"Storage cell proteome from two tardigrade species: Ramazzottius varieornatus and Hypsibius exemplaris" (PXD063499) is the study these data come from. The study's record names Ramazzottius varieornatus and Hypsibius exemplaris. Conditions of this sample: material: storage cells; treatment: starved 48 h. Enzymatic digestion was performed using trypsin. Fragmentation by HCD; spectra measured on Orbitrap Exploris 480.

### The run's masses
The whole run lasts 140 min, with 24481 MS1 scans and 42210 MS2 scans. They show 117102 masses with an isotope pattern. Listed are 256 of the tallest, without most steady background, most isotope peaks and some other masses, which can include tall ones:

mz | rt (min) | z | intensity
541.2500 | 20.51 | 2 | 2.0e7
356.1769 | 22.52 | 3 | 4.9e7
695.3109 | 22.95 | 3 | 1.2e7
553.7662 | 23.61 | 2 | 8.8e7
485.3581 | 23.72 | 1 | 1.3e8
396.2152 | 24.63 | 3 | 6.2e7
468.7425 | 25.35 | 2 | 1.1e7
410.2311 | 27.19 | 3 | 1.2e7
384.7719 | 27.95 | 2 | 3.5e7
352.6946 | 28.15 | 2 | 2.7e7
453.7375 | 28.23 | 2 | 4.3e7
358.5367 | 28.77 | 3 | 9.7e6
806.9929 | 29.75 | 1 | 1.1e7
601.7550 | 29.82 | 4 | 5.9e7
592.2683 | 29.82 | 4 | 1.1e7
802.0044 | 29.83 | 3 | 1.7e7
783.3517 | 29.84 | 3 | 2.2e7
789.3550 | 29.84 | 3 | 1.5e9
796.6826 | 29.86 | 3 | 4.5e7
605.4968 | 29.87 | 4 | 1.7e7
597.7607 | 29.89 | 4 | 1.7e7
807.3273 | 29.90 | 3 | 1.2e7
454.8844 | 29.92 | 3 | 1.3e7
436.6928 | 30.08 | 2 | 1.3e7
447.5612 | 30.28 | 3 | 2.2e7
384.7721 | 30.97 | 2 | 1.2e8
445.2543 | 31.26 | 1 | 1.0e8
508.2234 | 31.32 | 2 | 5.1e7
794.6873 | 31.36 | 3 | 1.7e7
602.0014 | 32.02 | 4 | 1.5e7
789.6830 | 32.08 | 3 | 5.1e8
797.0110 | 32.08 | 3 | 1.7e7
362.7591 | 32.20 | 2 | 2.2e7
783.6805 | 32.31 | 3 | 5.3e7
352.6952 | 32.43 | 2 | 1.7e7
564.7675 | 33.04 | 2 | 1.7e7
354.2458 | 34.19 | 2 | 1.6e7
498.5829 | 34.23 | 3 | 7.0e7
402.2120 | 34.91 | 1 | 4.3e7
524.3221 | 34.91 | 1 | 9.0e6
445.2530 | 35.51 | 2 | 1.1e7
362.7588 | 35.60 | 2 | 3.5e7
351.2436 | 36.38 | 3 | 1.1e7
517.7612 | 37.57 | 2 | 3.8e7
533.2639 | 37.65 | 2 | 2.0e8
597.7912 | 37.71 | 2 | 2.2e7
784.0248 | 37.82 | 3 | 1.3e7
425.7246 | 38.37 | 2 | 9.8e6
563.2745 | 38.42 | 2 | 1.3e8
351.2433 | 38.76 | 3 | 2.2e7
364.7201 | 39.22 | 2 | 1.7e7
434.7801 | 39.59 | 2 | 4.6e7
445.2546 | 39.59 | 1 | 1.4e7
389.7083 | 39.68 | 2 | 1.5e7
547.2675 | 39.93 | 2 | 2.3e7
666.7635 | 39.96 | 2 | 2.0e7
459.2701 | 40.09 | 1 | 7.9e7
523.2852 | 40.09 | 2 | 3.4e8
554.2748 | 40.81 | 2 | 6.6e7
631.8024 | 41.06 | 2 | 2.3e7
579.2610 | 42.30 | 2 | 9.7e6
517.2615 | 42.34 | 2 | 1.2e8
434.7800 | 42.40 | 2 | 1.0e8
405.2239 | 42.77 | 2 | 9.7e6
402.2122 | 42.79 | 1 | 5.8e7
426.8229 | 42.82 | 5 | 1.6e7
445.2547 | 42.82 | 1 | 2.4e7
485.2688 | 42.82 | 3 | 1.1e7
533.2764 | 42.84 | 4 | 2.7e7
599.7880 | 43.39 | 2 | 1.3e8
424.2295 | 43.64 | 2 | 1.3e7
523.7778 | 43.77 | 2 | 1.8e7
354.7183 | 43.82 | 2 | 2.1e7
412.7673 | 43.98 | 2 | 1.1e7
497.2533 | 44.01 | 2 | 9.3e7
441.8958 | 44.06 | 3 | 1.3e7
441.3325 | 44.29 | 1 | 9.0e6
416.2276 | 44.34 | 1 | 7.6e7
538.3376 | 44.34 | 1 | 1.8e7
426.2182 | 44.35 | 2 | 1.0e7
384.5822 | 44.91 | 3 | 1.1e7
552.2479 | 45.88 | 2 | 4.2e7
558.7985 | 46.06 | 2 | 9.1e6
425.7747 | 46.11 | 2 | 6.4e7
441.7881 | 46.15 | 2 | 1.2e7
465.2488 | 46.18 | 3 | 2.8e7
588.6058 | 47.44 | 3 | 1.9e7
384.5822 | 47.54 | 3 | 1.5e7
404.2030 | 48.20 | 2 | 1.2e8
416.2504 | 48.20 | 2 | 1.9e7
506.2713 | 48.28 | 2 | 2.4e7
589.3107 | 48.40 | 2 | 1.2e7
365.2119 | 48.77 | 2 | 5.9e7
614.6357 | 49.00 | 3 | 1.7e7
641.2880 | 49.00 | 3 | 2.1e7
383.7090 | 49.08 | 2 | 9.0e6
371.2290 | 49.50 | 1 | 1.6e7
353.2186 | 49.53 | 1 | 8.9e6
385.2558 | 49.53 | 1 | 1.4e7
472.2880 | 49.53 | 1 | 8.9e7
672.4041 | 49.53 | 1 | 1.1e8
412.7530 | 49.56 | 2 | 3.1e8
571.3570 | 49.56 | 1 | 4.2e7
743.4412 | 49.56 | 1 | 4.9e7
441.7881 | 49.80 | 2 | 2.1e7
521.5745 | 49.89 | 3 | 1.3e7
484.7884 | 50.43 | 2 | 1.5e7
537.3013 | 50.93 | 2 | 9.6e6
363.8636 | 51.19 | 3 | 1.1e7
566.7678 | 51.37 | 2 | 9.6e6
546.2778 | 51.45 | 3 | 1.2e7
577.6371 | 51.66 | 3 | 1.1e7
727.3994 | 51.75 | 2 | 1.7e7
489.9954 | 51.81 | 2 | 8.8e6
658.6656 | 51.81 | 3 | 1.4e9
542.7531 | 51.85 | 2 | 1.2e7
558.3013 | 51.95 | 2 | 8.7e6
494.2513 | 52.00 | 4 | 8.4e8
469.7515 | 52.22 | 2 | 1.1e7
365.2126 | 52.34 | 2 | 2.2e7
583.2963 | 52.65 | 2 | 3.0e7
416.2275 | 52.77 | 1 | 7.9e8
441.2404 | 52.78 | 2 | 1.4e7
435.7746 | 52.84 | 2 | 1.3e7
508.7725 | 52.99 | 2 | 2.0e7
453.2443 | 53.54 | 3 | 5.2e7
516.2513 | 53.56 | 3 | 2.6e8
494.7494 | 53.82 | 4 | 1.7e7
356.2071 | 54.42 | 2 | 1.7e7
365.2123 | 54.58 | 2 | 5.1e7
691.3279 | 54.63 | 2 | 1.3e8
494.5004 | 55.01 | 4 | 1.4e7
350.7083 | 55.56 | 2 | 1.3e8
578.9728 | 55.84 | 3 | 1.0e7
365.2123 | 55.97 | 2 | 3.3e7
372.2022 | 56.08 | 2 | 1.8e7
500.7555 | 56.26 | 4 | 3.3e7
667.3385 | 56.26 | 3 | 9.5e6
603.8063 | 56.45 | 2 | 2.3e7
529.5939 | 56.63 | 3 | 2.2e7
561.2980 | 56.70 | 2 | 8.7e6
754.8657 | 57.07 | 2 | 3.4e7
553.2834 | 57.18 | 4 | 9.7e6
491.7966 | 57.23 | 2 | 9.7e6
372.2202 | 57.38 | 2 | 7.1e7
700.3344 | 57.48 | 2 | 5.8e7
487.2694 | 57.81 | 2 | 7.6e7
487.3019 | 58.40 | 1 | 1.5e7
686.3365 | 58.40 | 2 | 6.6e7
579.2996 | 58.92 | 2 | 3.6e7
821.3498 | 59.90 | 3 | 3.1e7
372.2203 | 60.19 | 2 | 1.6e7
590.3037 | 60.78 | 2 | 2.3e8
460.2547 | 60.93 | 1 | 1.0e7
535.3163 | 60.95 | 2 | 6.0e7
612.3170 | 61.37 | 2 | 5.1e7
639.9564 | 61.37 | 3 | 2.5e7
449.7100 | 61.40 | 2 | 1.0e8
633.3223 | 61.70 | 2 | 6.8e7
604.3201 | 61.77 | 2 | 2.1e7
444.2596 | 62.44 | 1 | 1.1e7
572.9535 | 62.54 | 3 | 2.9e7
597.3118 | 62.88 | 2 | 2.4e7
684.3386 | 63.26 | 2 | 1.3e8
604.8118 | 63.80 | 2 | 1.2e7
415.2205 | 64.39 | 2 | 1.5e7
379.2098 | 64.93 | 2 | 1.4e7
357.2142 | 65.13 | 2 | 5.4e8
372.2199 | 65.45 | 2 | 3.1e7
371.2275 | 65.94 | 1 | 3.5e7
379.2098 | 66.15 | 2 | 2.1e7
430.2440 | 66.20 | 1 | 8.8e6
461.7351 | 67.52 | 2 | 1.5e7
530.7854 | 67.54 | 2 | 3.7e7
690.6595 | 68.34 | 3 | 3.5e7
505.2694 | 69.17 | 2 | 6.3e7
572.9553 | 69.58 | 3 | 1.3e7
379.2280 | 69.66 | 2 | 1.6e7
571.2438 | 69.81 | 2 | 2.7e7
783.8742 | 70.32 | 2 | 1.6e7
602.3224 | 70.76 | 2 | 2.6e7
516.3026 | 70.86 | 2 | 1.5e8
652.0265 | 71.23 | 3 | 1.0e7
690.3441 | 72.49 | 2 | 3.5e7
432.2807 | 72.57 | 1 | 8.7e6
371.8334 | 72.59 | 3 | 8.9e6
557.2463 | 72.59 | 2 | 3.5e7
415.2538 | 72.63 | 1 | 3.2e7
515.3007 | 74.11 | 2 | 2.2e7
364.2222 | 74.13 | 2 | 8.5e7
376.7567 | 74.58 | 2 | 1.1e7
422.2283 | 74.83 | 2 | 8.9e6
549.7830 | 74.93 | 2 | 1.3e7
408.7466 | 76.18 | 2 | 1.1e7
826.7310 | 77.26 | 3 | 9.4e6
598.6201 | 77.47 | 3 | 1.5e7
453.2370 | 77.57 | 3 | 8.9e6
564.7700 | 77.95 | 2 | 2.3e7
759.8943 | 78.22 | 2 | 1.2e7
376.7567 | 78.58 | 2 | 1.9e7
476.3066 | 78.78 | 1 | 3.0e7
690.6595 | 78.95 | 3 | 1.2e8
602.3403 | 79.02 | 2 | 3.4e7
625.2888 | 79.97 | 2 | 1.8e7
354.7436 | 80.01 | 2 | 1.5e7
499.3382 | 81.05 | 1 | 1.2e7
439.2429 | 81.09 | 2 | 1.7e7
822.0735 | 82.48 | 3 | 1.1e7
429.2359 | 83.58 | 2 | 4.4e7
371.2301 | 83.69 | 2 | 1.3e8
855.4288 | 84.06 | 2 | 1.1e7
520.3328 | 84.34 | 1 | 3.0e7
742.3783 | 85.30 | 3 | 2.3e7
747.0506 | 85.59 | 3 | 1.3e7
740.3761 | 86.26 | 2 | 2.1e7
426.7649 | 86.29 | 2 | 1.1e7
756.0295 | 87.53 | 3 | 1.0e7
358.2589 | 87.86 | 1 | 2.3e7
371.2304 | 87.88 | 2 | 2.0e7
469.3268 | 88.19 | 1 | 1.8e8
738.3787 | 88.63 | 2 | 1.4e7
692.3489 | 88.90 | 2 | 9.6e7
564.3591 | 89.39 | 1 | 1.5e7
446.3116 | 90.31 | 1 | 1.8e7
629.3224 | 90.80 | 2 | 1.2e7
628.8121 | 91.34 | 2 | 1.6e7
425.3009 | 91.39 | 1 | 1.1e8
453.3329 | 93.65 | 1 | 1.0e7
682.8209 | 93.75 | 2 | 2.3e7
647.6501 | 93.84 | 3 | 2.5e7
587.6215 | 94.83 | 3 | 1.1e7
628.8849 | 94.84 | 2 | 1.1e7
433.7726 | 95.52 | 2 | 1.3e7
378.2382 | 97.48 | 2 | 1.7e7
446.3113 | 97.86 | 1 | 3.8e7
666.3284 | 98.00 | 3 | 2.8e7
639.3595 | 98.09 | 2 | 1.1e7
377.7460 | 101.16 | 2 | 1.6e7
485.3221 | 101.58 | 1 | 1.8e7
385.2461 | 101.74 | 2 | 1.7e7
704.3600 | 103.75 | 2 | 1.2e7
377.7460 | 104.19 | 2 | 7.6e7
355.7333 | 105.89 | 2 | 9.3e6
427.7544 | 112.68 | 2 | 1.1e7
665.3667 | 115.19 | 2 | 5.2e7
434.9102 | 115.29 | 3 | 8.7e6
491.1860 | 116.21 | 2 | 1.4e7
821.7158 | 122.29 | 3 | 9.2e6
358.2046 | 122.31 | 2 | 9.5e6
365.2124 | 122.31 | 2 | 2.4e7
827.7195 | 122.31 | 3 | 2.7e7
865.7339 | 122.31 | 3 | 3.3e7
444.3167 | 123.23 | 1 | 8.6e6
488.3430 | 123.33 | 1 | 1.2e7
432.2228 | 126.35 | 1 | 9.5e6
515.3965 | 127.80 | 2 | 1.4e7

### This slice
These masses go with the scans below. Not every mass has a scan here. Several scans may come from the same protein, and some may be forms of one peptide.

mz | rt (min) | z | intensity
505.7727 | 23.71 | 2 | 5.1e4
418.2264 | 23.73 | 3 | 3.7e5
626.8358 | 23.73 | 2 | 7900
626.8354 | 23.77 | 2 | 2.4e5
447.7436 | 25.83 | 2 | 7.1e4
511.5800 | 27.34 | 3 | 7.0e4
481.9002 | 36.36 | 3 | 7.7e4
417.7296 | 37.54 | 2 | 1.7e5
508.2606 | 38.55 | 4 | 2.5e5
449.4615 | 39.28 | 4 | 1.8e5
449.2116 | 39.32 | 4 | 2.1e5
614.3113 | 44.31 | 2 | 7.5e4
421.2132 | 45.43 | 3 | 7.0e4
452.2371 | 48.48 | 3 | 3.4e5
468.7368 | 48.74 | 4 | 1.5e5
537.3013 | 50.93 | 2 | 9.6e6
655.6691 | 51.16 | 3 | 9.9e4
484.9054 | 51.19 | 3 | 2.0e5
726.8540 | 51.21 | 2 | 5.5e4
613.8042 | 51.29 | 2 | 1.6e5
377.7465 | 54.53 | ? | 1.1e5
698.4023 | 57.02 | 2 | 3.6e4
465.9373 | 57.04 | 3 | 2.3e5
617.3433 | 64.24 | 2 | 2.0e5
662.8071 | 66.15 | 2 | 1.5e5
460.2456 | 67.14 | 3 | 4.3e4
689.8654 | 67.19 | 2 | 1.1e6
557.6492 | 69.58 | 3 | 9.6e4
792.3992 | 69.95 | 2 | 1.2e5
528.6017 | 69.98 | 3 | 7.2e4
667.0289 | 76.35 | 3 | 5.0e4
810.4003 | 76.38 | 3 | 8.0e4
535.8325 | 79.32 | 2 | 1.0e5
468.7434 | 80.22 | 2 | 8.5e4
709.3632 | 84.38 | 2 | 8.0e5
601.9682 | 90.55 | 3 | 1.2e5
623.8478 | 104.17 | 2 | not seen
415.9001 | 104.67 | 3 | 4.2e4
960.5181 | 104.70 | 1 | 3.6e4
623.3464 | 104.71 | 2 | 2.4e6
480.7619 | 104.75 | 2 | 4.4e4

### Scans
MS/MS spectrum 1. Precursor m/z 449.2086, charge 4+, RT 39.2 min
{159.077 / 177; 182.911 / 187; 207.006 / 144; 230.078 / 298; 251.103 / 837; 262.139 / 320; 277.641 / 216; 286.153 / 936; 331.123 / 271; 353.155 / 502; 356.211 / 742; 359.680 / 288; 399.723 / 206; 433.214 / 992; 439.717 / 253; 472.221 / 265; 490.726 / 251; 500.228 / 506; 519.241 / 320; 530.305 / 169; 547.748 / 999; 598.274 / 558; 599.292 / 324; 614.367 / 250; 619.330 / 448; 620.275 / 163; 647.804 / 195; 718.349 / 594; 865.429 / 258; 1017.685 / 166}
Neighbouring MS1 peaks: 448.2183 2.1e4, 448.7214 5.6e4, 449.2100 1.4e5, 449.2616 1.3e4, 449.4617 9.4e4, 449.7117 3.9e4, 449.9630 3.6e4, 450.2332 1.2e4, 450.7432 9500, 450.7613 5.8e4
Ions assigned: y2 +DK = 262.14; y6 = 718.35; y6(2+) = 359.68; y7 +F = 865.43; y7(2+) = 433.21; y8(2+) +D = 490.73; y9(2+) +G = 519.24; y10(2+) +G = 547.75; y11(2+) +T = 598.27; y12(2+) +V = 647.80; b3 +TNH = 353.16; b4 +F = 500.23; b5 +V = 599.29; internal-TG = 159.08; internal-GGD = 230.08; internal-RE = 286.15; internal-TGGD = 331.12
ID: TNHFVTGGDFGNREDK
Match confidence: 0.90
Source protein: Large ribosomal subunit protein uL30 (BV898_15249, A0A9X6NCM4)

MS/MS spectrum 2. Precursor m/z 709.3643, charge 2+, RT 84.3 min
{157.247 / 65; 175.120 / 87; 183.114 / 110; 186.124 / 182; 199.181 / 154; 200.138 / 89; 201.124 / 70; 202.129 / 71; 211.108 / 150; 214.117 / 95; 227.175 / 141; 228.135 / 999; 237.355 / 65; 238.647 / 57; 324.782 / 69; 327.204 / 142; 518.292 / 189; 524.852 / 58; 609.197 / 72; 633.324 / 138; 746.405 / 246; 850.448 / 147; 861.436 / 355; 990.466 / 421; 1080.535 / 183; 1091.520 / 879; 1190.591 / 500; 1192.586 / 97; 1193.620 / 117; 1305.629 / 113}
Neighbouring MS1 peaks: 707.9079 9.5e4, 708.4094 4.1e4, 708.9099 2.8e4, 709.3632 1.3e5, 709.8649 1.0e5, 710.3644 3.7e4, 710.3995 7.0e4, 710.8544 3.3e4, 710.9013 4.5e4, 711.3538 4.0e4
Ions assigned: y1 +R = 175.12; y4 +TLE = 518.29; y5 +D = 633.32; y6 +L = 746.41; y7 +D = 861.44; y8 +E = 990.47; y9 +T = 1091.52; y10 +V = 1190.59; b2 +IN = 228.14; b3 +V = 327.20; b2-17 = 211.11; a2 = 200.14; internal-VT-18 = 183.11; internal-NV-28 = 186.12; internal-VT = 201.12; internal-NV = 214.12
ID: INVTEDLDTLER
Match confidence: 0.99
Source protein: 4-hydroxyphenylpyruvate dioxygenase (BV898_04277, A0A1W0X2M9)

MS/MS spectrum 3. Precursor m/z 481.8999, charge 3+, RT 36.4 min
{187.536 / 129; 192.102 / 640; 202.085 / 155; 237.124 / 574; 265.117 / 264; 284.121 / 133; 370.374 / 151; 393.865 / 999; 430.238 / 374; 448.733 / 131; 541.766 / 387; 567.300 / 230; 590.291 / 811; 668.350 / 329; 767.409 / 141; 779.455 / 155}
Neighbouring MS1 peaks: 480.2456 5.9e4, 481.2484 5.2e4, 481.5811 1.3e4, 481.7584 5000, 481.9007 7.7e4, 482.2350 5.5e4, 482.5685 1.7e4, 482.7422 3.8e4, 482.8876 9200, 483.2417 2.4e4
Ions assigned: y4 = 430.24; y5 +H = 567.30; y6 +T = 668.35; y7 +V = 767.41; y8(2+) +E = 448.73; y10(2+) +GE = 541.77; y11(2+) +P = 590.29; y11(3+) = 393.87; b2 +YT = 265.12; a2 = 237.12
ID: YTPGEEVTHGTPR
Match confidence: 0.99
Source protein: Uncharacterized protein (BV898_18119, A0A9X6NGM8)

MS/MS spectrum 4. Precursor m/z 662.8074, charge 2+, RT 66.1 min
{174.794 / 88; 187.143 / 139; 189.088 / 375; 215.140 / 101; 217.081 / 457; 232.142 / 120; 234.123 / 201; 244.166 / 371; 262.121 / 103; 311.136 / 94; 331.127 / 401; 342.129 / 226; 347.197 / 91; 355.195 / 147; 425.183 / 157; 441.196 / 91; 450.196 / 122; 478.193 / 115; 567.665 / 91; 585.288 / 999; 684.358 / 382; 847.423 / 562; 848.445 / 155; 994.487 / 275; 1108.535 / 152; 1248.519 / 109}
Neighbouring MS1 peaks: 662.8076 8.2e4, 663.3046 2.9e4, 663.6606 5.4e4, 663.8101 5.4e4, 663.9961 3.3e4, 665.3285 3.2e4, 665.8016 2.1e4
Ions assigned: y2 +PK = 244.17; y5 +PDE = 585.29; y6 +V = 684.36; y7 +Y = 847.42; y8 +F = 994.49; y9 +N = 1108.54; b2 +SE = 217.08; b3 +N = 331.13; b4 +F = 478.19; y3-18 = 355.20; a2 = 189.09; a4 = 450.20; internal-NF-28 = 234.12; internal-NF = 262.12; internal-PDE = 342.13; internal-NFY = 425.18; internal-VPDE = 441.20
ID: SENFYVPDEPK
Match confidence: 0.99
Source protein: Large ribosomal subunit protein uL30 (BV898_15249, A0A9X6NCM4)

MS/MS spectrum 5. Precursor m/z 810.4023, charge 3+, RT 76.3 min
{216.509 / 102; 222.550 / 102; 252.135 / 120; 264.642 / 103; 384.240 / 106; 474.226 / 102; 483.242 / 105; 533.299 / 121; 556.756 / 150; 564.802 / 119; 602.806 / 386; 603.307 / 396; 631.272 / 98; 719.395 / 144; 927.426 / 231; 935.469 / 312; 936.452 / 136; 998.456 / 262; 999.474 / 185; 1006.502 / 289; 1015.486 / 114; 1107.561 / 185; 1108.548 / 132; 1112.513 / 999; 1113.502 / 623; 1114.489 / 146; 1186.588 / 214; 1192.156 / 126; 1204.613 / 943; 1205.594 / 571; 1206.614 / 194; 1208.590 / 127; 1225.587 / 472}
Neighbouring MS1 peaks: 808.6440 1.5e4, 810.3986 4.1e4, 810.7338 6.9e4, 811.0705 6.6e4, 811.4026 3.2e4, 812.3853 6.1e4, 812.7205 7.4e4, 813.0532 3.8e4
Ions assigned: y5 = 533.30; y7 +SV = 719.40; y9 +SE = 935.47; y10 +A = 1006.50; y11 +T = 1107.56; y12 +P = 1204.61; y12(2+) = 602.81; b8 = 927.43; b9 +A = 998.46; b10 +N = 1112.51; b10(2+) = 556.76; b11 +L = 1225.59; y12-18 = 1186.59; y12(2+) iso1 = 603.31
ID: VEEHPYTAANLPTASESVLDSAK
Match confidence: 0.90
Source protein: Uncharacterized protein (BV898_06185, A0A1W0WXJ5)

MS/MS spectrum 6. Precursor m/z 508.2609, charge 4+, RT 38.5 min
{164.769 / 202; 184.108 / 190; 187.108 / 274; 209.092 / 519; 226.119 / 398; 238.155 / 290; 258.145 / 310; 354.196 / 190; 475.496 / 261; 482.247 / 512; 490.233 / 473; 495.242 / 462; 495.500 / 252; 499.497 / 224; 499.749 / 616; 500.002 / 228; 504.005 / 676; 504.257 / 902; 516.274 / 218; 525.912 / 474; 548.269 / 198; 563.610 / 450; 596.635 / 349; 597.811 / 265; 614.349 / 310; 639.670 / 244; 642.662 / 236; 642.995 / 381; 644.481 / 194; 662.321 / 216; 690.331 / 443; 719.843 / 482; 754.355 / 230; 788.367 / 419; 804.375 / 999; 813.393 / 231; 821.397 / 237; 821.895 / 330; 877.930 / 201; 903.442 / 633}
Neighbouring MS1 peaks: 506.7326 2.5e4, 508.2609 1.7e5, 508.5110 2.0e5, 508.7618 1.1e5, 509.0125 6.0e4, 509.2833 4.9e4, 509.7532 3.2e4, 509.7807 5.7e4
Ions assigned: y6 = 690.33; y7 +N = 804.38; y8 +V = 903.44; y9(2+) +K = 516.27; y10(2+) +Y = 597.81; y11(2+) +E = 662.32; y12(2+) +D = 719.84; y13(2+) +H = 788.37; y13(3+) = 525.91; y14(3+) +I = 563.61; y15(3+) +V = 596.64; b6(2+) = 354.20; b14(2+) = 821.40; b15(2+) +L = 877.93; y2-18 = 258.15; b2-17 = 226.12; precursor-17(4+) = 504.01; precursor-17(4+) iso1 = 504.26; b14(2+) iso1 = 821.90
ID: NKVIHDEYKVNGDELEK
Match confidence: 0.99
Source protein: Secretory-abundant heat soluble protein 1 (SAHS1, J7MFT5, Ramazzottius varieornatus)

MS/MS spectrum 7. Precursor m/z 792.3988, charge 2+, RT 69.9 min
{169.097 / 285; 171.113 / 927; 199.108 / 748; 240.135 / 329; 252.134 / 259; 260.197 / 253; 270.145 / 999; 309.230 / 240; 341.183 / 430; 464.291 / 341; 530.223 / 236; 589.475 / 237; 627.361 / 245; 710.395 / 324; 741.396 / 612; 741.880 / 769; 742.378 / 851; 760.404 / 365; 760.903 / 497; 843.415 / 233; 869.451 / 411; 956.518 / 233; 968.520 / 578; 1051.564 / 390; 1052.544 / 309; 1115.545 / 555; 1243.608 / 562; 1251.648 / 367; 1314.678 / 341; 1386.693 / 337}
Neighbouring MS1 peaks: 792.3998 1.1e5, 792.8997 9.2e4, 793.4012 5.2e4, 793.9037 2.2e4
Ions assigned: y2 +IK = 260.20; y4 +GF = 464.29; y5 +Y = 627.36; y6 +N = 741.40; y7 +Q = 869.45; y8 +V = 968.52; y9 +M[+15.9949] = 1115.55; y10 +Q = 1243.61; y13(2+) +PAA = 741.88; b2 +TP = 199.11; b3 +A = 270.15; b4 +A = 341.18; b8 = 843.42; y9-64 = 1051.56; b3-18 = 252.13; a2 = 171.11; precursor-64(2+) = 760.40; internal-PA = 169.10; internal-PAA = 240.14; y13(2+) iso1 = 742.38; precursor-64(2+) iso1 = 760.90
ID: TPAAQM[+15.9949]VQNYGFIK
Match confidence: 0.99
Source protein: Cytochrome b-c1 complex subunit 7 (BV898_00780, A0A1W0XC47)

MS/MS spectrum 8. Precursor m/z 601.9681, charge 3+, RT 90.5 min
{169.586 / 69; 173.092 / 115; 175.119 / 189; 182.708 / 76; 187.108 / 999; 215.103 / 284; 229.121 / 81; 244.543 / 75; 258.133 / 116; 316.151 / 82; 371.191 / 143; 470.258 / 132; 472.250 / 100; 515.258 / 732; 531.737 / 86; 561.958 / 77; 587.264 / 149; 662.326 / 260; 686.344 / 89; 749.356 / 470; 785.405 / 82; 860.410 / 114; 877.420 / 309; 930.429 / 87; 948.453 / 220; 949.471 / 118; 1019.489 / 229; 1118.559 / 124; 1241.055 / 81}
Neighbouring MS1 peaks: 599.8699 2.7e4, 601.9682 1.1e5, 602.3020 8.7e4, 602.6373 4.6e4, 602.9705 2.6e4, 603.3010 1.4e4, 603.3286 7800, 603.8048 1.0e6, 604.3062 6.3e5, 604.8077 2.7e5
Ions assigned: y1 +R = 175.12; y4 +PQD = 515.26; y4(2+) = 258.13; y5 +F = 662.33; y6 +S = 749.36; y7 +Q = 877.42; y8 +A = 948.45; y9 +A = 1019.49; y10 +V = 1118.56; b2 +DV = 215.10; b3 +T = 316.15; b6 +AAE = 587.26; b7 +V = 686.34; b8 +V = 785.41; a2 = 187.11; internal-TA = 173.09; internal-EV = 229.12; internal-AAEV = 371.19
ID: DVTAAEVVAAQSFPQDR
Match confidence: 0.99
Source protein: Chitin-binding type-2 domain-containing protein (BV898_00095, A0A1W0XEQ7)

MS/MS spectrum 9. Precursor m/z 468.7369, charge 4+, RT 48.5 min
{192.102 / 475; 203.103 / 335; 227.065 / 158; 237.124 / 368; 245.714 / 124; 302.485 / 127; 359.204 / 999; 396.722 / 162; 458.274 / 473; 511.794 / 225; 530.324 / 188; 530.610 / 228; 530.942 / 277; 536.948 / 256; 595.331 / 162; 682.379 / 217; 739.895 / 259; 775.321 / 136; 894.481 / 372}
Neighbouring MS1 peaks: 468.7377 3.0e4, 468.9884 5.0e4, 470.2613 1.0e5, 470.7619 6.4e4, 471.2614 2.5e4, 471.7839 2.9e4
Ions assigned: y3 +PSR = 359.20; y4 +V = 458.27; y5 +H = 595.33; y8 +AEV = 894.48; y9(2+) +K = 511.79; y13(2+) = 682.38; y14(2+) +D = 739.90; a2 = 237.12
ID: YTEDGGNLKAEVHVPSR
Match confidence: 0.90
Source protein: Secretory-abundant heat soluble protein 1 (SAHS1, J7MFT5, Ramazzottius varieornatus)

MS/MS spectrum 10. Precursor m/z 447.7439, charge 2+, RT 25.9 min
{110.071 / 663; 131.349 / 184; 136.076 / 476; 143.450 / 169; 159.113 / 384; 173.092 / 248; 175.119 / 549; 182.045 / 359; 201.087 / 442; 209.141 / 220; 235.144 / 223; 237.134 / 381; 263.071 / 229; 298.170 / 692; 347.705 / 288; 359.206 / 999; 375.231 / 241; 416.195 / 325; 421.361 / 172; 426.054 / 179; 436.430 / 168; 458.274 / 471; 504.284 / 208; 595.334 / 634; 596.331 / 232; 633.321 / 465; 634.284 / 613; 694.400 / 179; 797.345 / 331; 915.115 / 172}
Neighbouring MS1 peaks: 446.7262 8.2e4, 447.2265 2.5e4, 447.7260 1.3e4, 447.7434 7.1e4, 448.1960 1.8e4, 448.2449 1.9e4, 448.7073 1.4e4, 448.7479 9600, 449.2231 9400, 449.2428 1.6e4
Compared with scan 9, this peptide measures about 977.45 Da lighter. Recurring here: that scan's y3, y4 and y5.
Ions assigned: y1 +R = 175.12; y3 +PS = 359.21; y4 +V = 458.27; y5 +H = 595.33; y5(2+) = 298.17; y6 +V = 694.40; y6(2+) = 347.71; b2 +AE = 201.09; a2 = 173.09; internal-VH-28 = 209.14; internal-VH = 237.13; Imm-H = 110.07
ID: AEVHVPSR
Match confidence: 0.98
Source protein: Secretory-abundant heat soluble protein 1 (SAHS1, J7MFT5, Ramazzottius varieornatus)

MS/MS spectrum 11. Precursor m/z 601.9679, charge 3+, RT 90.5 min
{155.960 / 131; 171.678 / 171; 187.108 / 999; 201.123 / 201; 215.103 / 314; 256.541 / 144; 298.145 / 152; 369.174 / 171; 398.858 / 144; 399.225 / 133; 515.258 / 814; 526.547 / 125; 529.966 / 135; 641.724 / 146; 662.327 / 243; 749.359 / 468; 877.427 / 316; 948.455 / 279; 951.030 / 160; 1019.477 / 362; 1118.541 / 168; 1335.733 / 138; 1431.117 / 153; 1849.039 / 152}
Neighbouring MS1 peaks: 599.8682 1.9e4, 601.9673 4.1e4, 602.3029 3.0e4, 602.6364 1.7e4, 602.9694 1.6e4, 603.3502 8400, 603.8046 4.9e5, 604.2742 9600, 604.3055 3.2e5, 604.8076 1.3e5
Same precursor as scan 8 and at about the same time. Recurring here: that scan's b2, y4, y5, y6 and y8.
Ions assigned: y4 = 515.26; y5 +F = 662.33; y6 +S = 749.36; y8 +AQ = 948.46; b2 +DV = 215.10; b4-18 = 369.17; a2 = 187.11; internal-VT = 201.12; internal-AEVV = 399.23
ID: DVTAAEVVAAQSFPQDR
Match confidence: 0.99
Source protein: Chitin-binding type-2 domain-containing protein (BV898_00095, A0A1W0XEQ7)

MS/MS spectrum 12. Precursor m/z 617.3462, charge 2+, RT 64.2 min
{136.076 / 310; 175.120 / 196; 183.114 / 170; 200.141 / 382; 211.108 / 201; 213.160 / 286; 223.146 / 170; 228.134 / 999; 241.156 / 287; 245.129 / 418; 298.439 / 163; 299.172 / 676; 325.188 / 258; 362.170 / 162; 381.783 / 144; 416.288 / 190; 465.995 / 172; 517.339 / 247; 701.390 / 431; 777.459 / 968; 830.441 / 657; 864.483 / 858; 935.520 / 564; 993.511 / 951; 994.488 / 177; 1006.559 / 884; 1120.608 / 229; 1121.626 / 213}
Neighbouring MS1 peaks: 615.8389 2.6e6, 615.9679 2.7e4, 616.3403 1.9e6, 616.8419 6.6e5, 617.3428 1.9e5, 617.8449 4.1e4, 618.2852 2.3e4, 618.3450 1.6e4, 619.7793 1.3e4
Ions assigned: y4 = 416.29; y5 +T = 517.34; y7 +PY = 777.46; y8 +S = 864.48; y9 +A = 935.52; y10 +A = 1006.56; y11 +N = 1120.61; b2 +IN = 228.13; b3 +A = 299.17; b2-17 = 211.11; a2 = 200.14; internal-VL = 213.16; internal-PYT = 362.17; Imm-Y = 136.08
ID: INAASPYTGVLK
Match confidence: 0.99
Source protein: Uncharacterized protein (BV898_18007, A0A9X6RN16)

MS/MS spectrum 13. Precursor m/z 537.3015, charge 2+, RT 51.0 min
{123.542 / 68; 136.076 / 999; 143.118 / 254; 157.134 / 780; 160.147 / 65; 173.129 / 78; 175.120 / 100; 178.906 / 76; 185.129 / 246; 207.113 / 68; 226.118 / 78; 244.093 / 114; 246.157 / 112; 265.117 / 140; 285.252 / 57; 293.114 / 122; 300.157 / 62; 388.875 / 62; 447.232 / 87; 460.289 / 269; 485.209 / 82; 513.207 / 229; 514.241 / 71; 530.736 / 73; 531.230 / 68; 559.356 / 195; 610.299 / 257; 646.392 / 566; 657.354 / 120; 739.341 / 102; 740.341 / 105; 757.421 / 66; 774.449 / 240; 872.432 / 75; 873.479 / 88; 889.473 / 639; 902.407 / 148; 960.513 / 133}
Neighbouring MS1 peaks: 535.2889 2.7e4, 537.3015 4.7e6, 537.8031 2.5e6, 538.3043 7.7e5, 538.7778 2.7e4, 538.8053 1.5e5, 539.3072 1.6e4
Ions assigned: y1 +R = 175.12; y2 +A = 246.16; y4 +TI = 460.29; y5 +V = 559.36; y6 +S = 646.39; y7 +Q = 774.45; y8 +D = 889.47; b2 +AL = 185.13; b3 +D = 300.16; y7-17 = 757.42; a2 = 157.13; internal-DQ = 244.09
ID: ALDQSVTIAR
Match confidence: 0.99
Source protein: glutathione transferase (BV898_12584, A0A1W0WDE4)

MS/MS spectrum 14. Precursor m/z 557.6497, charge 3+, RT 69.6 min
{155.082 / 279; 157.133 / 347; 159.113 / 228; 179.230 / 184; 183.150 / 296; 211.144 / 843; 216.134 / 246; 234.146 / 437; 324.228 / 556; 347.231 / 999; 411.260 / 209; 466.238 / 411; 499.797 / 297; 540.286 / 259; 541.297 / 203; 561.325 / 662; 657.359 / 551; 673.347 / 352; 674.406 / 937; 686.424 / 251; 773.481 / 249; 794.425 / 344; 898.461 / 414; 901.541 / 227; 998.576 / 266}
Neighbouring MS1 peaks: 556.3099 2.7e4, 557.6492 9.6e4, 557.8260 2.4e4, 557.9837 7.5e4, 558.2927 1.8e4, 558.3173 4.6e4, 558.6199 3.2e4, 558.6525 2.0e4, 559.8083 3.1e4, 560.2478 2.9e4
Ions assigned: y5 = 561.33; y6 +L = 674.41; y7 +V = 773.48; y9 +GA = 901.54; y10 +P = 998.58; y10(2+) = 499.80; b2 +SK = 216.13; b6 = 673.35; b9 +PGA = 898.46
ID: SKLDTQPGAVLATELK
Match confidence: 0.90
Source protein: Eukaryotic translation initiation factor 3 subunit D (RvY_03176-1, A0A1D1UN05, Ramazzottius varieornatus)

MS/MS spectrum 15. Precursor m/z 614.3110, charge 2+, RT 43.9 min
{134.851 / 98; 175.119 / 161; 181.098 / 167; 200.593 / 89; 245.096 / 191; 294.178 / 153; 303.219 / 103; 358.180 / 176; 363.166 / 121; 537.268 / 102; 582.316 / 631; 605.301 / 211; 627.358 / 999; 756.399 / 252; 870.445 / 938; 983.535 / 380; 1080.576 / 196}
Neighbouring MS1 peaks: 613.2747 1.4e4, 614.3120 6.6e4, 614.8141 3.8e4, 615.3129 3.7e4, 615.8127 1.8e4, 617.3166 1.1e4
Ions assigned: y1 +R = 175.12; y6 = 627.36; y7 +E = 756.40; y8 +N = 870.45; y9 +I = 983.54; y10 +P = 1080.58; b2 +M[+15.9949]P = 245.10; b3 +I = 358.18; b2-64 = 181.10; b5-64 = 537.27; precursor-64(2+) = 582.32; precursor-18(2+) = 605.30
ID: M[+15.9949]PINEPANGLR
Match confidence: 0.99
Source protein: 4-hydroxyphenylpyruvate dioxygenase (BV898_04277, A0A1W0X2M9)

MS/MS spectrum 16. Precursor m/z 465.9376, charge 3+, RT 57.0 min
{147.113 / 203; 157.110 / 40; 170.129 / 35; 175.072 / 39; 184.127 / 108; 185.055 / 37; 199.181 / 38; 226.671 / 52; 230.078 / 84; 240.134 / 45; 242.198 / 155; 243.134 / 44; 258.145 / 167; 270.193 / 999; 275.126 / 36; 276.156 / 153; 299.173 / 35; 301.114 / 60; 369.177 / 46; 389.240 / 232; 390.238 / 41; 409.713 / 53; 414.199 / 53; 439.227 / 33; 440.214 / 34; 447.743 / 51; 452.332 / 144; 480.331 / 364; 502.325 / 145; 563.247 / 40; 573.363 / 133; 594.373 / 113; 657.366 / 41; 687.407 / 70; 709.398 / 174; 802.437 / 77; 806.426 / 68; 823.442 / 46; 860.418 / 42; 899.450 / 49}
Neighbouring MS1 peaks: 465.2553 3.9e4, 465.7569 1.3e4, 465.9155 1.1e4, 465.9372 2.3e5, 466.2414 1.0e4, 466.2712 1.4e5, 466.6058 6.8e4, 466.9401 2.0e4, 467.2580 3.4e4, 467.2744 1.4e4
Ions assigned: y1 +K = 147.11; y2 +E = 276.16; y3 +I = 389.24; y4 +L = 502.33; y5 +A = 573.36; y6 +N = 687.41; y7 +D = 802.44; b2 +RI = 270.19; b3(2+) +P = 184.13; b4 +L = 480.33; b5 +N = 594.37; b6 +D = 709.40; b7 +N = 823.44; b8(2+) +A = 447.74; y2-18 = 258.15; y8-17 = 899.45; b8-17(2+) = 439.23; a2 = 242.20; a4 = 452.33; internal-ND = 230.08; internal-IE = 243.13; internal-NAL = 299.17; internal-DNA = 301.11; internal-DNAL = 414.20; internal-PLND = 440.21
ID: RIPLNDNALIEK
Match confidence: 0.99
Source protein: Large ribosomal subunit protein uL30 (BV898_15249, A0A9X6NCM4)

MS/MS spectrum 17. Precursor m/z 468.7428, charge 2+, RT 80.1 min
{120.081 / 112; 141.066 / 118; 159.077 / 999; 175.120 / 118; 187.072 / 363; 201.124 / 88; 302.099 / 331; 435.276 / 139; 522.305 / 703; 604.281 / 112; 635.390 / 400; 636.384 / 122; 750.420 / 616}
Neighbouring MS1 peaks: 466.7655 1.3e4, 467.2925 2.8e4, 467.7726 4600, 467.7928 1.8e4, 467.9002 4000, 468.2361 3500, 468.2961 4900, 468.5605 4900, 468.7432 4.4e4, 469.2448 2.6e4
Ions assigned: y1 +R = 175.12; y3 +FI = 435.28; y4 +S = 522.31; y5 +L = 635.39; y6 +D = 750.42; b2 +DA = 187.07; b3 +D = 302.10; a2 = 159.08; internal-LS = 201.12; Imm-F = 120.08
ID: DADLSFIR
Match confidence: 0.99
Source protein: 6-phosphofructo-2-kinase/fructose-2, 6-bisphosphatase (BV898_09522, A0A1W0WMJ6)

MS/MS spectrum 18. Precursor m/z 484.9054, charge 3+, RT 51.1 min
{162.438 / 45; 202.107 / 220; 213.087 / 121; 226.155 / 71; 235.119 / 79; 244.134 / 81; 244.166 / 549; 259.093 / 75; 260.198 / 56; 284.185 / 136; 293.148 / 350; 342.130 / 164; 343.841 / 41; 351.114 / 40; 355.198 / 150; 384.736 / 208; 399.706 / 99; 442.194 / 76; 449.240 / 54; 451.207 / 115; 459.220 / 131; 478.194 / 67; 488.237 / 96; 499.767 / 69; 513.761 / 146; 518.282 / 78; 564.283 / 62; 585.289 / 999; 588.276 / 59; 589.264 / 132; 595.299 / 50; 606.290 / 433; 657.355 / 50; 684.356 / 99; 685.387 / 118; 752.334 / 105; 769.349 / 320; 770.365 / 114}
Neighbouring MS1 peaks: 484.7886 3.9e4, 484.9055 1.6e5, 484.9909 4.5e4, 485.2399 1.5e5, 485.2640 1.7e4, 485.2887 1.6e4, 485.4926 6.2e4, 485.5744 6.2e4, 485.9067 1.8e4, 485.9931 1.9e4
Against scan 4, the neutral mass is about 128.09 Da heavier. Recurring here: scan 4's y2, y5 and y6. Moved by the same mass: that scan's b3 to 459.22 (b4 here), b4 to 606.29 (b5 here).
Ions assigned: y2 +PK = 244.17; y4 +DE = 488.24; y5 +P = 585.29; y5(2+) = 293.15; y6 +V = 684.36; b4 = 459.22; b5 +F = 606.29; b6 +Y = 769.35; y2-18 = 226.16; y3-18 = 355.20; b4-17 = 442.19; b5-18 = 588.28; b5-17 = 589.26; internal-PD = 213.09; internal-PDE = 342.13; internal-SENF = 478.19
ID: KSENFYVPDEPK
Match confidence: 0.99
Source protein: Large ribosomal subunit protein uL30 (BV898_15249, A0A9X6NCM4)

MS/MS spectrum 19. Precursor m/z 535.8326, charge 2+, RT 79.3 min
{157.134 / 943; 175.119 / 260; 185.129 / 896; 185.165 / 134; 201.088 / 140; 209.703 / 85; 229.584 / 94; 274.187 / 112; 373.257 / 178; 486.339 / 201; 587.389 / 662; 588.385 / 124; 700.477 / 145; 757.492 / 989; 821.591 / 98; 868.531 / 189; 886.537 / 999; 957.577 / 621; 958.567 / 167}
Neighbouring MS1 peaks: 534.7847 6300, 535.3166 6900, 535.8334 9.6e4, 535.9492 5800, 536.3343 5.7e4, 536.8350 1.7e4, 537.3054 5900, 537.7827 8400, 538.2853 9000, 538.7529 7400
Ions assigned: y1 +R = 175.12; y2 +V = 274.19; y3 +V = 373.26; y4 +L = 486.34; y5 +T = 587.39; y6 +L = 700.48; y7 +G = 757.49; y8 +E = 886.54; y9 +A = 957.58; b2 +LA = 185.13; y8-18 = 868.53; a2 = 157.13; internal-AE = 201.09
ID: LAEGLTLVVR
Match confidence: 0.99
Source protein: Eukaryotic translation initiation factor 3 subunit D (BV898_09984, A0A1W0WL00)

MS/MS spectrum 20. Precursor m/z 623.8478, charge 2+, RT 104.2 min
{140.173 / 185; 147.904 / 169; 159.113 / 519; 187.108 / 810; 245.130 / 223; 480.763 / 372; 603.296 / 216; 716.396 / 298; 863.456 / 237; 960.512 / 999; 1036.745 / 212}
Ions assigned: y6 = 716.40; y7 +F = 863.46; y8 +P = 960.51; y8(2+) = 480.76; b2 +SV = 187.11; a2 = 159.11; internal-PF = 245.13
ID: SVVPFLEGLER via the M+1 peak
Match confidence: 0.90
Source protein: glutathione transferase (BV898_12584, A0A1W0WDE4)

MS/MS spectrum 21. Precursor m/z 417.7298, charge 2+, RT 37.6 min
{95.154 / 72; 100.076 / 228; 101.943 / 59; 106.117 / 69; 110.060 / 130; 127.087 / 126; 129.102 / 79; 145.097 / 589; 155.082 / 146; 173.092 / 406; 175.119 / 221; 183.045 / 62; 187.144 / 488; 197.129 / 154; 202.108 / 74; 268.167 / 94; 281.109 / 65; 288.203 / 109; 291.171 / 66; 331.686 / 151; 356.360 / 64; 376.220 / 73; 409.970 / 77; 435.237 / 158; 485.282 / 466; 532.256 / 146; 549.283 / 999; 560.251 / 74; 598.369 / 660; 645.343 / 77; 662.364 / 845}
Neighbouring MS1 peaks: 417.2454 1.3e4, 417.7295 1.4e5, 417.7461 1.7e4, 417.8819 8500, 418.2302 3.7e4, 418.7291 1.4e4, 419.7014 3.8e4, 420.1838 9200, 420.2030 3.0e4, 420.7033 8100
Ions assigned: y1 +R = 175.12; y2 +L = 288.20; y3 +M[+15.9949] = 435.24; y4 +N = 549.28; y5 +L = 662.36; y5(2+) = 331.69; b2 +AT = 173.09; y4-64 = 485.28; y4-17 = 532.26; y5-64 = 598.37; y5-17 = 645.34; b2-18 = 155.08; b3-18 = 268.17; a2 = 145.10
ID: ATLNM[+15.9949]LR
Match confidence: 0.99
Source protein: Large ribosomal subunit protein uL30 (BV898_15249, A0A9X6NCM4)

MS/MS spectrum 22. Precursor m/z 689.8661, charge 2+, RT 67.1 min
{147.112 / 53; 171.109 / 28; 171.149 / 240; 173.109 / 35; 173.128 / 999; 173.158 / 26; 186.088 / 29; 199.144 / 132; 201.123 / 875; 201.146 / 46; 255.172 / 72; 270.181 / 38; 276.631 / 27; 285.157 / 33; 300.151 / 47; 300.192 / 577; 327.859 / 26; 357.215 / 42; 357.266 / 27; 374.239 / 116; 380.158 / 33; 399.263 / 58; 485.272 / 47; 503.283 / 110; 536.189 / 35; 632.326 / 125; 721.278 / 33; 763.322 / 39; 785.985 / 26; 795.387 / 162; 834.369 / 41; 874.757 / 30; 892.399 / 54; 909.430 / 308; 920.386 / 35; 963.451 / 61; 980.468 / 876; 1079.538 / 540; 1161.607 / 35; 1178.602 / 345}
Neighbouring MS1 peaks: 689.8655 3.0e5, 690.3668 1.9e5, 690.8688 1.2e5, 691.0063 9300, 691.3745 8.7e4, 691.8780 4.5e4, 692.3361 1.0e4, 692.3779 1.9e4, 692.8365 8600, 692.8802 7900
Ions assigned: y1 +K = 147.11; y3 +NI = 374.24; y4 +E = 503.28; y5 +E = 632.33; y6 +Y = 795.39; y7 +N = 909.43; y8 +A = 980.47; y9 +V = 1079.54; y10 +V = 1178.60; b2 +SI = 201.12; b3 +V = 300.19; b4 +V = 399.26; y3-17 = 357.22; y4-18 = 485.27; y7-17 = 892.40; a2 = 173.13; internal-VV-28 = 171.15; internal-AN = 186.09; internal-VV = 199.14; internal-VVA = 270.18; internal-VAN = 285.16
ID: SIVVANYEENIK
Match confidence: 0.99
Source protein: 4-hydroxyphenylpyruvate dioxygenase (BV898_04277, A0A1W0X2M9)

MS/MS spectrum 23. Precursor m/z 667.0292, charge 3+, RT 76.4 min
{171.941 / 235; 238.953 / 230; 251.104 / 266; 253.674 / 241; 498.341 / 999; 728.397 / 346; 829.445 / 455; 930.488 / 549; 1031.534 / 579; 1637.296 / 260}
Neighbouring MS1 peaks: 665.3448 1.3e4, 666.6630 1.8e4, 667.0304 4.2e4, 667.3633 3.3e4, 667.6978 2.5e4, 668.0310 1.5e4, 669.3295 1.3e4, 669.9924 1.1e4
Ions assigned: y4 = 498.34; y6 +DD = 728.40; y7 +T = 829.45; y8 +T = 930.49; y9 +T = 1031.53
ID: SDKPLLTNVTTTDDPIIR
Match confidence: 0.90
Source protein: Eukaryotic translation initiation factor 3 subunit D (BV898_09984, A0A1W0WL00)

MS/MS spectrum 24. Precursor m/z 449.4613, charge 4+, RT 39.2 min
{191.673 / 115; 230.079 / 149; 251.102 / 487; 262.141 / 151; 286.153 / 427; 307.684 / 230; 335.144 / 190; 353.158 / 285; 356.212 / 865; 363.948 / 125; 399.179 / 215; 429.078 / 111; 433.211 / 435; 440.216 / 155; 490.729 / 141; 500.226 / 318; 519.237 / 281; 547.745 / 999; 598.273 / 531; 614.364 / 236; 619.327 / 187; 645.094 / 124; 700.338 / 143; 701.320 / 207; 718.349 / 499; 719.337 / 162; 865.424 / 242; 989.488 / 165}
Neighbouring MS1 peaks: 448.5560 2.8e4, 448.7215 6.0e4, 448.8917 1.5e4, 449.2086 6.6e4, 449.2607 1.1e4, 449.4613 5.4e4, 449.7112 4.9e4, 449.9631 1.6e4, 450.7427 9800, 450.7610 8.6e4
Ions assigned: y2 +DK = 262.14; y6 = 718.35; y7 +F = 865.42; y7(2+) = 433.21; y8(2+) +D = 490.73; y9(2+) +G = 519.24; y10(2+) +G = 547.75; y11(2+) +T = 598.27; y11(3+) = 399.18; b3 +TNH = 353.16; b4 +F = 500.23; b6 +VT = 700.34; y6-17 = 701.32; b3-18 = 335.14; internal-GGD = 230.08; internal-RE = 286.15
ID: TNHFVTGGDFGNREDK via the M+1 peak
Match confidence: 0.99
Source protein: Large ribosomal subunit protein uL30 (BV898_15249, A0A9X6NCM4)

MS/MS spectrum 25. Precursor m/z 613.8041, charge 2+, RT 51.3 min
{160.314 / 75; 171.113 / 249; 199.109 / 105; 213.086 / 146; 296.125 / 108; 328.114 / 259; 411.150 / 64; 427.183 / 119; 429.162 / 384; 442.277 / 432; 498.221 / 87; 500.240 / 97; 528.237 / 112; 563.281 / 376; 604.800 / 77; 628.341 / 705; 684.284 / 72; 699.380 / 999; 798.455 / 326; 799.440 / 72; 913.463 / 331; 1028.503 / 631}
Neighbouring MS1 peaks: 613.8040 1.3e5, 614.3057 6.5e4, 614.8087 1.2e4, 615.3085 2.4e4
Ions assigned: y4 = 442.28; y6 +GE = 628.34; y7 +A = 699.38; y8 +V = 798.46; y9 +D = 913.46; y10 +D = 1028.50; y11(2+) +P = 563.28; b2 +TP = 199.11; b4 +DD = 429.16; b5 +V = 528.24; b3-18 = 296.13; b4-18 = 411.15; a2 = 171.11; precursor-18(2+) = 604.80; internal-PD = 213.09; internal-PDD = 328.11; internal-PDDV = 427.18; internal-PDDVA = 498.22
ID: TPDDVAGEPLGR
Match confidence: 0.99
Source protein: Uncharacterized protein (BV898_06185, A0A1W0WXJ5)

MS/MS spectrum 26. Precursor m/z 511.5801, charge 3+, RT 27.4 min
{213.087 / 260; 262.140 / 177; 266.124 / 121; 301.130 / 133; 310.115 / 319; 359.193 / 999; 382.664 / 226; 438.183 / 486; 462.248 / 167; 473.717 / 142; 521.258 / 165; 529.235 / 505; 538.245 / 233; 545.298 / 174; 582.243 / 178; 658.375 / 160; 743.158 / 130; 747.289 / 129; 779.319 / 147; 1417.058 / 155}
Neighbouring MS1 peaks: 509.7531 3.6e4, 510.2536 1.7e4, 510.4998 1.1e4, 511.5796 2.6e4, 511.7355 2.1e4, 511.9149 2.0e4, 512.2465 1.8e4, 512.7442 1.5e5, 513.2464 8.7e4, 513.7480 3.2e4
Ions assigned: y2 +DK = 262.14; y3 +P = 359.19; y5 +SV = 545.30; y6 +I = 658.38; y8(2+) +HQ = 462.25; b3 +GDH = 310.12; b6 +YHH = 747.29; b7(2+) +Q = 438.18; b9(2+) +IS = 538.25; b9-18(2+) = 529.24; internal-PD = 213.09; internal-HQ = 266.12; internal-HY = 301.13
ID: GDHYHHQISVPDK
Match confidence: 0.99
Source protein: Secretory-abundant heat soluble protein 1 (SAHS1, J7MFT5, Ramazzottius varieornatus)

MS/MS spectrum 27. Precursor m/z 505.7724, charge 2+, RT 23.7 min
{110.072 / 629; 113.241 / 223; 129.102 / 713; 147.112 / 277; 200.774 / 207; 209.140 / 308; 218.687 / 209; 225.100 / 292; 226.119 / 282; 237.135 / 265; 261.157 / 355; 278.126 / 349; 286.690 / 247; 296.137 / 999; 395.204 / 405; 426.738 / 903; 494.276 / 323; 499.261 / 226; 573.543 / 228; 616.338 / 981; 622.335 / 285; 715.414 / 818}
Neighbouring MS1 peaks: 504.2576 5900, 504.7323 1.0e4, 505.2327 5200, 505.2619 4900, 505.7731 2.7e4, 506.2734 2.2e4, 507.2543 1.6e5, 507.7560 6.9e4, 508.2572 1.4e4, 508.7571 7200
Ions assigned: y1 +K = 147.11; y2 +N = 261.16; y5 +VQQ = 616.34; y6 +V = 715.41; y7(2+) +H = 426.74; b3 +ASH = 296.14; b4 +V = 395.20; b5 +V = 494.28; b6 +Q = 622.34; y1-18 = 129.10; y4-18 = 499.26; b3-18 = 278.13; internal-HV-28 = 209.14; internal-SH = 225.10; internal-HV = 237.14; Imm-H = 110.07
ID: ASHVVQQNK
Match confidence: 0.99
Source protein: 4-hydroxyphenylpyruvate dioxygenase (BV898_04277, A0A1W0X2M9)

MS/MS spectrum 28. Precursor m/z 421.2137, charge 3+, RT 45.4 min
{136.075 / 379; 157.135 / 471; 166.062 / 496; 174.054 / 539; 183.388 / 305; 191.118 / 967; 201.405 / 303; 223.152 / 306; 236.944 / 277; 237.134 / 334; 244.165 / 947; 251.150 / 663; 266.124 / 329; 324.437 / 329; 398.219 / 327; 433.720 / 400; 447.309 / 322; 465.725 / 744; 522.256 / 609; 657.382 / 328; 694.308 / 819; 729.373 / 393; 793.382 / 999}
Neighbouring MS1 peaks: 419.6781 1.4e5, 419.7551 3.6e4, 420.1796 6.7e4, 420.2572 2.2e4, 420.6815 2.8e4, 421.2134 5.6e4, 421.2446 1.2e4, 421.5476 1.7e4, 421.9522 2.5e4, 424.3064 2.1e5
Ions assigned: y2 +PK = 244.17; y6 = 694.31; y7 +V = 793.38; y8(2+) +H = 465.73; y9(2+) +L = 522.26; y7-64 = 729.37; y8-64(2+) = 433.72; a2 = 191.12; internal-HV = 237.13; internal-LH = 251.15; internal-FLH = 398.22
ID: AFLHVSDTM[+15.9949]PK
Match confidence: 0.95
Source protein: Uncharacterized protein (BV898_06185, A0A1W0WXJ5)

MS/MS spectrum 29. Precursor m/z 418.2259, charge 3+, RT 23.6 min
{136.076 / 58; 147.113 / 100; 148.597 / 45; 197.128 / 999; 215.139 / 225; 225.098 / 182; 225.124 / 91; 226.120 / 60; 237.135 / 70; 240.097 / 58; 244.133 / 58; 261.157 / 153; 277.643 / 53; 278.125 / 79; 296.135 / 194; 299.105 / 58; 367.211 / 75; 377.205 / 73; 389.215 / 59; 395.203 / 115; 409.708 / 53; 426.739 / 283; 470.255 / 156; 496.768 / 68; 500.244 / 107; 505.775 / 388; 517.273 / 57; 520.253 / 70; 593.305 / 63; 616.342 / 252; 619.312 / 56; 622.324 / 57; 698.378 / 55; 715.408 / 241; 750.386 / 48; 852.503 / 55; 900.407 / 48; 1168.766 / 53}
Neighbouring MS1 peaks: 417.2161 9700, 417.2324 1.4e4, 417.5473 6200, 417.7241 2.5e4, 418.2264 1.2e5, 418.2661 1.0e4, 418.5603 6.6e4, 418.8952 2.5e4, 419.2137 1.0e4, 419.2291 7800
Against scan 27, the neutral mass is about 242.13 Da heavier. The two peak together, so the shorter may have broken off the longer in the ion source. Shared peaks include that scan's y1, y2, y5, y6 and y7(2+).
Ions assigned: y1 +K = 147.11; y2 +N = 261.16; y3 +Q = 389.22; y4 +Q = 517.27; y5 +V = 616.34; y6 +V = 715.41; y7(2+) +H = 426.74; y8(2+) +S = 470.26; y9(2+) +A = 505.78; b9(2+) = 496.77; y2-17 = 244.13; y4-17 = 500.24; y6-17 = 698.38; b2-18 = 225.12; b5-18 = 520.25; a2 = 215.14; internal-SH = 225.10; internal-HV = 237.14; internal-ASH-18 = 278.13; internal-ASH = 296.14; internal-ASHV = 395.20
ID: EIASHVVQQNK
Match confidence: 0.99
Source protein: 4-hydroxyphenylpyruvate dioxygenase (BV898_04277, A0A1W0X2M9)

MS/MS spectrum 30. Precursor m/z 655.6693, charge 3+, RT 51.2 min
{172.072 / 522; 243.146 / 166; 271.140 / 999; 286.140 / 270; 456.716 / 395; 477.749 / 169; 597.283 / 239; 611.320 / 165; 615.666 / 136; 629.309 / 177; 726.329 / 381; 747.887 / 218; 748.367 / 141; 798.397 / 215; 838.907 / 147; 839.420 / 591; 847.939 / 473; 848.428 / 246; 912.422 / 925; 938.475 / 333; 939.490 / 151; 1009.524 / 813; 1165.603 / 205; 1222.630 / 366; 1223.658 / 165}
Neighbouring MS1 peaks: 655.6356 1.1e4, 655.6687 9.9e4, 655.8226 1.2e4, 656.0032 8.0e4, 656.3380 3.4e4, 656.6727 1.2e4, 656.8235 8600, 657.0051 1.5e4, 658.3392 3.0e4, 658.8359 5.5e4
Ions assigned: y6 = 597.28; y7 +E = 726.33; y8 +I = 839.42; y9 +V = 938.48; y10 +A = 1009.52; y12 +GV = 1165.60; y13 +G = 1222.63; y16(2+) +SGQ = 747.89; y17(2+) +T = 798.40; y18(2+) +V = 847.94; b2 +NG = 172.07; b3 +V = 271.14; a3 = 243.15
ID: NGVVTSGQGGVAVIEGGNHGR
Match confidence: 0.99
Source protein: Chitin-binding type-2 domain-containing protein (BV898_00095, A0A1W0XEQ7)

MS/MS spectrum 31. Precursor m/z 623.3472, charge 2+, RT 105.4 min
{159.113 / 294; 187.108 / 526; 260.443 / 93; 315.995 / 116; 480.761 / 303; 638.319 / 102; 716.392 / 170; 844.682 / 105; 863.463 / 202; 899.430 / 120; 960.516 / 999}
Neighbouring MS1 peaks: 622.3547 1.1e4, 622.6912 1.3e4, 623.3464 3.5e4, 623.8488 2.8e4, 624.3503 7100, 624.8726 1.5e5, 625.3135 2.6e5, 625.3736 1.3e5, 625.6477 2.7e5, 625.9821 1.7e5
Ions assigned: y6 = 716.39; y7 +F = 863.46; y8 +P = 960.52; y8(2+) = 480.76; b2 +SV = 187.11; a2 = 159.11
ID: SVVPFLEGLER
Match confidence: 0.90
Source protein: glutathione transferase (BV898_12584, A0A1W0WDE4)

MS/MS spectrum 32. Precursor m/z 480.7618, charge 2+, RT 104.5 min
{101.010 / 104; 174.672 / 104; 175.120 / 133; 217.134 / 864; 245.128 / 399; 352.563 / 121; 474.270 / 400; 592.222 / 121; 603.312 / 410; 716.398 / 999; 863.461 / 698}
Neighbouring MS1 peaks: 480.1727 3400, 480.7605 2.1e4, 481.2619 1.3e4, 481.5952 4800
Ions assigned: y1 +R = 175.12; y4 +GLE = 474.27; y5 +E = 603.31; y6 +L = 716.40; y7 +F = 863.46; b2 +PF = 245.13; a2 = 217.13
ID: PFLEGLER
Match confidence: 0.99
Source protein: glutathione transferase (BV898_12584, A0A1W0WDE4)

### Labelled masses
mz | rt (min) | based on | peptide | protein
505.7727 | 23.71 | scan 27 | ASHVVQQNK | 4-hydroxyphenylpyruvate dioxygenase (A0A1W0X2M9)
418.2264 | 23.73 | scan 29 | EIASHVVQQNK | 4-hydroxyphenylpyruvate dioxygenase (A0A1W0X2M9)
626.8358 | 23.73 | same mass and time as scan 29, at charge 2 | EIASHVVQQNK | 4-hydroxyphenylpyruvate dioxygenase (A0A1W0X2M9)
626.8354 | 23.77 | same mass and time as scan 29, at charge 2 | EIASHVVQQNK | 4-hydroxyphenylpyruvate dioxygenase (A0A1W0X2M9)
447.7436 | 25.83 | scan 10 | AEVHVPSR | SAHS1
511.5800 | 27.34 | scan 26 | GDHYHHQISVPDK | SAHS1
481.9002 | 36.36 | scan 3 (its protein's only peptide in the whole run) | YTPGEEVTHGTPR | Uncharacterized protein (A0A9X6NGM8) (rests on one peptide)
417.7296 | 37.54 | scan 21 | ATLNM[+15.9949]LR | Large ribosomal subunit protein uL30 (A0A9X6NCM4)
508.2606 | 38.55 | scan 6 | NKVIHDEYKVNGDELEK | SAHS1
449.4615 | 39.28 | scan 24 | TNHFVTGGDFGNREDK via the M+1 peak | Large ribosomal subunit protein uL30 (A0A9X6NCM4)
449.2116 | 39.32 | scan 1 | TNHFVTGGDFGNREDK | Large ribosomal subunit protein uL30 (A0A9X6NCM4)
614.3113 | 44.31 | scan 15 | M[+15.9949]PINEPANGLR | 4-hydroxyphenylpyruvate dioxygenase (A0A1W0X2M9)
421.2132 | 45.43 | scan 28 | AFLHVSDTM[+15.9949]PK | Uncharacterized protein (A0A1W0WXJ5)
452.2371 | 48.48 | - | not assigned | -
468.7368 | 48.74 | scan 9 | YTEDGGNLKAEVHVPSR | SAHS1
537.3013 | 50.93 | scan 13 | ALDQSVTIAR | glutathione transferase (A0A1W0WDE4)
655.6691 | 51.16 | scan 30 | NGVVTSGQGGVAVIEGGNHGR | Chitin-binding type-2 domain-containing protein (A0A1W0XEQ7)
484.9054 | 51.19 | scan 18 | KSENFYVPDEPK | Large ribosomal subunit protein uL30 (A0A9X6NCM4)
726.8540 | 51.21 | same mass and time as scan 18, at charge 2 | KSENFYVPDEPK | Large ribosomal subunit protein uL30 (A0A9X6NCM4)
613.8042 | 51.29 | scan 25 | TPDDVAGEPLGR | Uncharacterized protein (A0A1W0WXJ5)
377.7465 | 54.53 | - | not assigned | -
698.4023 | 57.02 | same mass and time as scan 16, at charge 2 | RIPLNDNALIEK | Large ribosomal subunit protein uL30 (A0A9X6NCM4)
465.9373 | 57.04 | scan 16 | RIPLNDNALIEK | Large ribosomal subunit protein uL30 (A0A9X6NCM4)
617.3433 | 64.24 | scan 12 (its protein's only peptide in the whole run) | INAASPYTGVLK | Uncharacterized protein (A0A9X6RN16) (rests on one peptide)
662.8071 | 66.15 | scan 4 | SENFYVPDEPK | Large ribosomal subunit protein uL30 (A0A9X6NCM4)
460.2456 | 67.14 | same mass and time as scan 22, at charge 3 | SIVVANYEENIK | 4-hydroxyphenylpyruvate dioxygenase (A0A1W0X2M9)
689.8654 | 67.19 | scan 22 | SIVVANYEENIK | 4-hydroxyphenylpyruvate dioxygenase (A0A1W0X2M9)
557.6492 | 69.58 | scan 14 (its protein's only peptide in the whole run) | SKLDTQPGAVLATELK | Eukaryotic translation initiation factor 3 subunit D (A0A1D1UN05) (rests on one peptide)
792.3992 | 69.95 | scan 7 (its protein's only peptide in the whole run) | TPAAQM[+15.9949]VQNYGFIK | Cytochrome b-c1 complex subunit 7 (A0A1W0XC47) (rests on one peptide)
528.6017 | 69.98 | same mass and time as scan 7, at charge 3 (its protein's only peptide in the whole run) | TPAAQM[+15.9949]VQNYGFIK | Cytochrome b-c1 complex subunit 7 (A0A1W0XC47) (rests on one peptide)
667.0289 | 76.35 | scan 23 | SDKPLLTNVTTTDDPIIR | Eukaryotic translation initiation factor 3 subunit D (A0A1W0WL00)
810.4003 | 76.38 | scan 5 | VEEHPYTAANLPTASESVLDSAK | Uncharacterized protein (A0A1W0WXJ5)
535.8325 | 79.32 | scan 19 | LAEGLTLVVR | Eukaryotic translation initiation factor 3 subunit D (A0A1W0WL00)
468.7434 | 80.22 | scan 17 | DADLSFIR | 6-phosphofructo-2-kinase/fructose-2, 6-bisphosphatase (A0A1W0WMJ6)
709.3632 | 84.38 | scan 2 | INVTEDLDTLER | 4-hydroxyphenylpyruvate dioxygenase (A0A1W0X2M9)
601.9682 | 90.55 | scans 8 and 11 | DVTAAEVVAAQSFPQDR | Chitin-binding type-2 domain-containing protein (A0A1W0XEQ7)
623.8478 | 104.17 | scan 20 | SVVPFLEGLER via the M+1 peak | glutathione transferase (A0A1W0WDE4)
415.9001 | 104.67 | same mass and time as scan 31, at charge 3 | SVVPFLEGLER | glutathione transferase (A0A1W0WDE4)
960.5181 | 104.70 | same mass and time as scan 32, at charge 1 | PFLEGLER | glutathione transferase (A0A1W0WDE4)
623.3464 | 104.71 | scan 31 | SVVPFLEGLER | glutathione transferase (A0A1W0WDE4)
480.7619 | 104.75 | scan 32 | PFLEGLER | glutathione transferase (A0A1W0WDE4)

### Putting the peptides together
- Scans 1, 4, 16, 18, 21 and 24: 5 peptides of Large ribosomal subunit protein uL30 (BV898_15249, A0A9X6NCM4). These scans cover residues 91-102, 142-148, 180-191 and 238-253 of its 262 residues.
- Scans 2, 15, 22, 27 and 29: 5 peptides of 4-hydroxyphenylpyruvate dioxygenase (BV898_04277, A0A1W0X2M9). These scans cover residues 56-66, 230-252 and 312-323 of its 385 residues.
- Scans 5, 25 and 28: 3 peptides of Uncharacterized protein (BV898_06185, A0A1W0WXJ5). These scans cover residues 60-82, 92-102 and 296-307 of its 393 residues.
- Scans 6, 9, 10 and 26: 4 peptides of Secretory-abundant heat soluble protein 1 (SAHS1, J7MFT5, Ramazzottius varieornatus). These scans cover residues 78-90 and 117-150 of its 169 residues.
- Scans 8, 11 and 30: 2 peptides of Chitin-binding type-2 domain-containing protein (BV898_00095, A0A1W0XEQ7). These scans cover residues 39-55 and 529-549 of its 1342 residues.
- Scans 13, 20, 31 and 32: 3 peptides of glutathione transferase (BV898_12584, A0A1W0WDE4). These scans cover residues 61-70 and 128-138 of its 208 residues.
- Scans 19 and 23: 2 peptides of Eukaryotic translation initiation factor 3 subunit D (BV898_09984, A0A1W0WL00). These scans cover residues 224-241 and 372-381 of its 557 residues.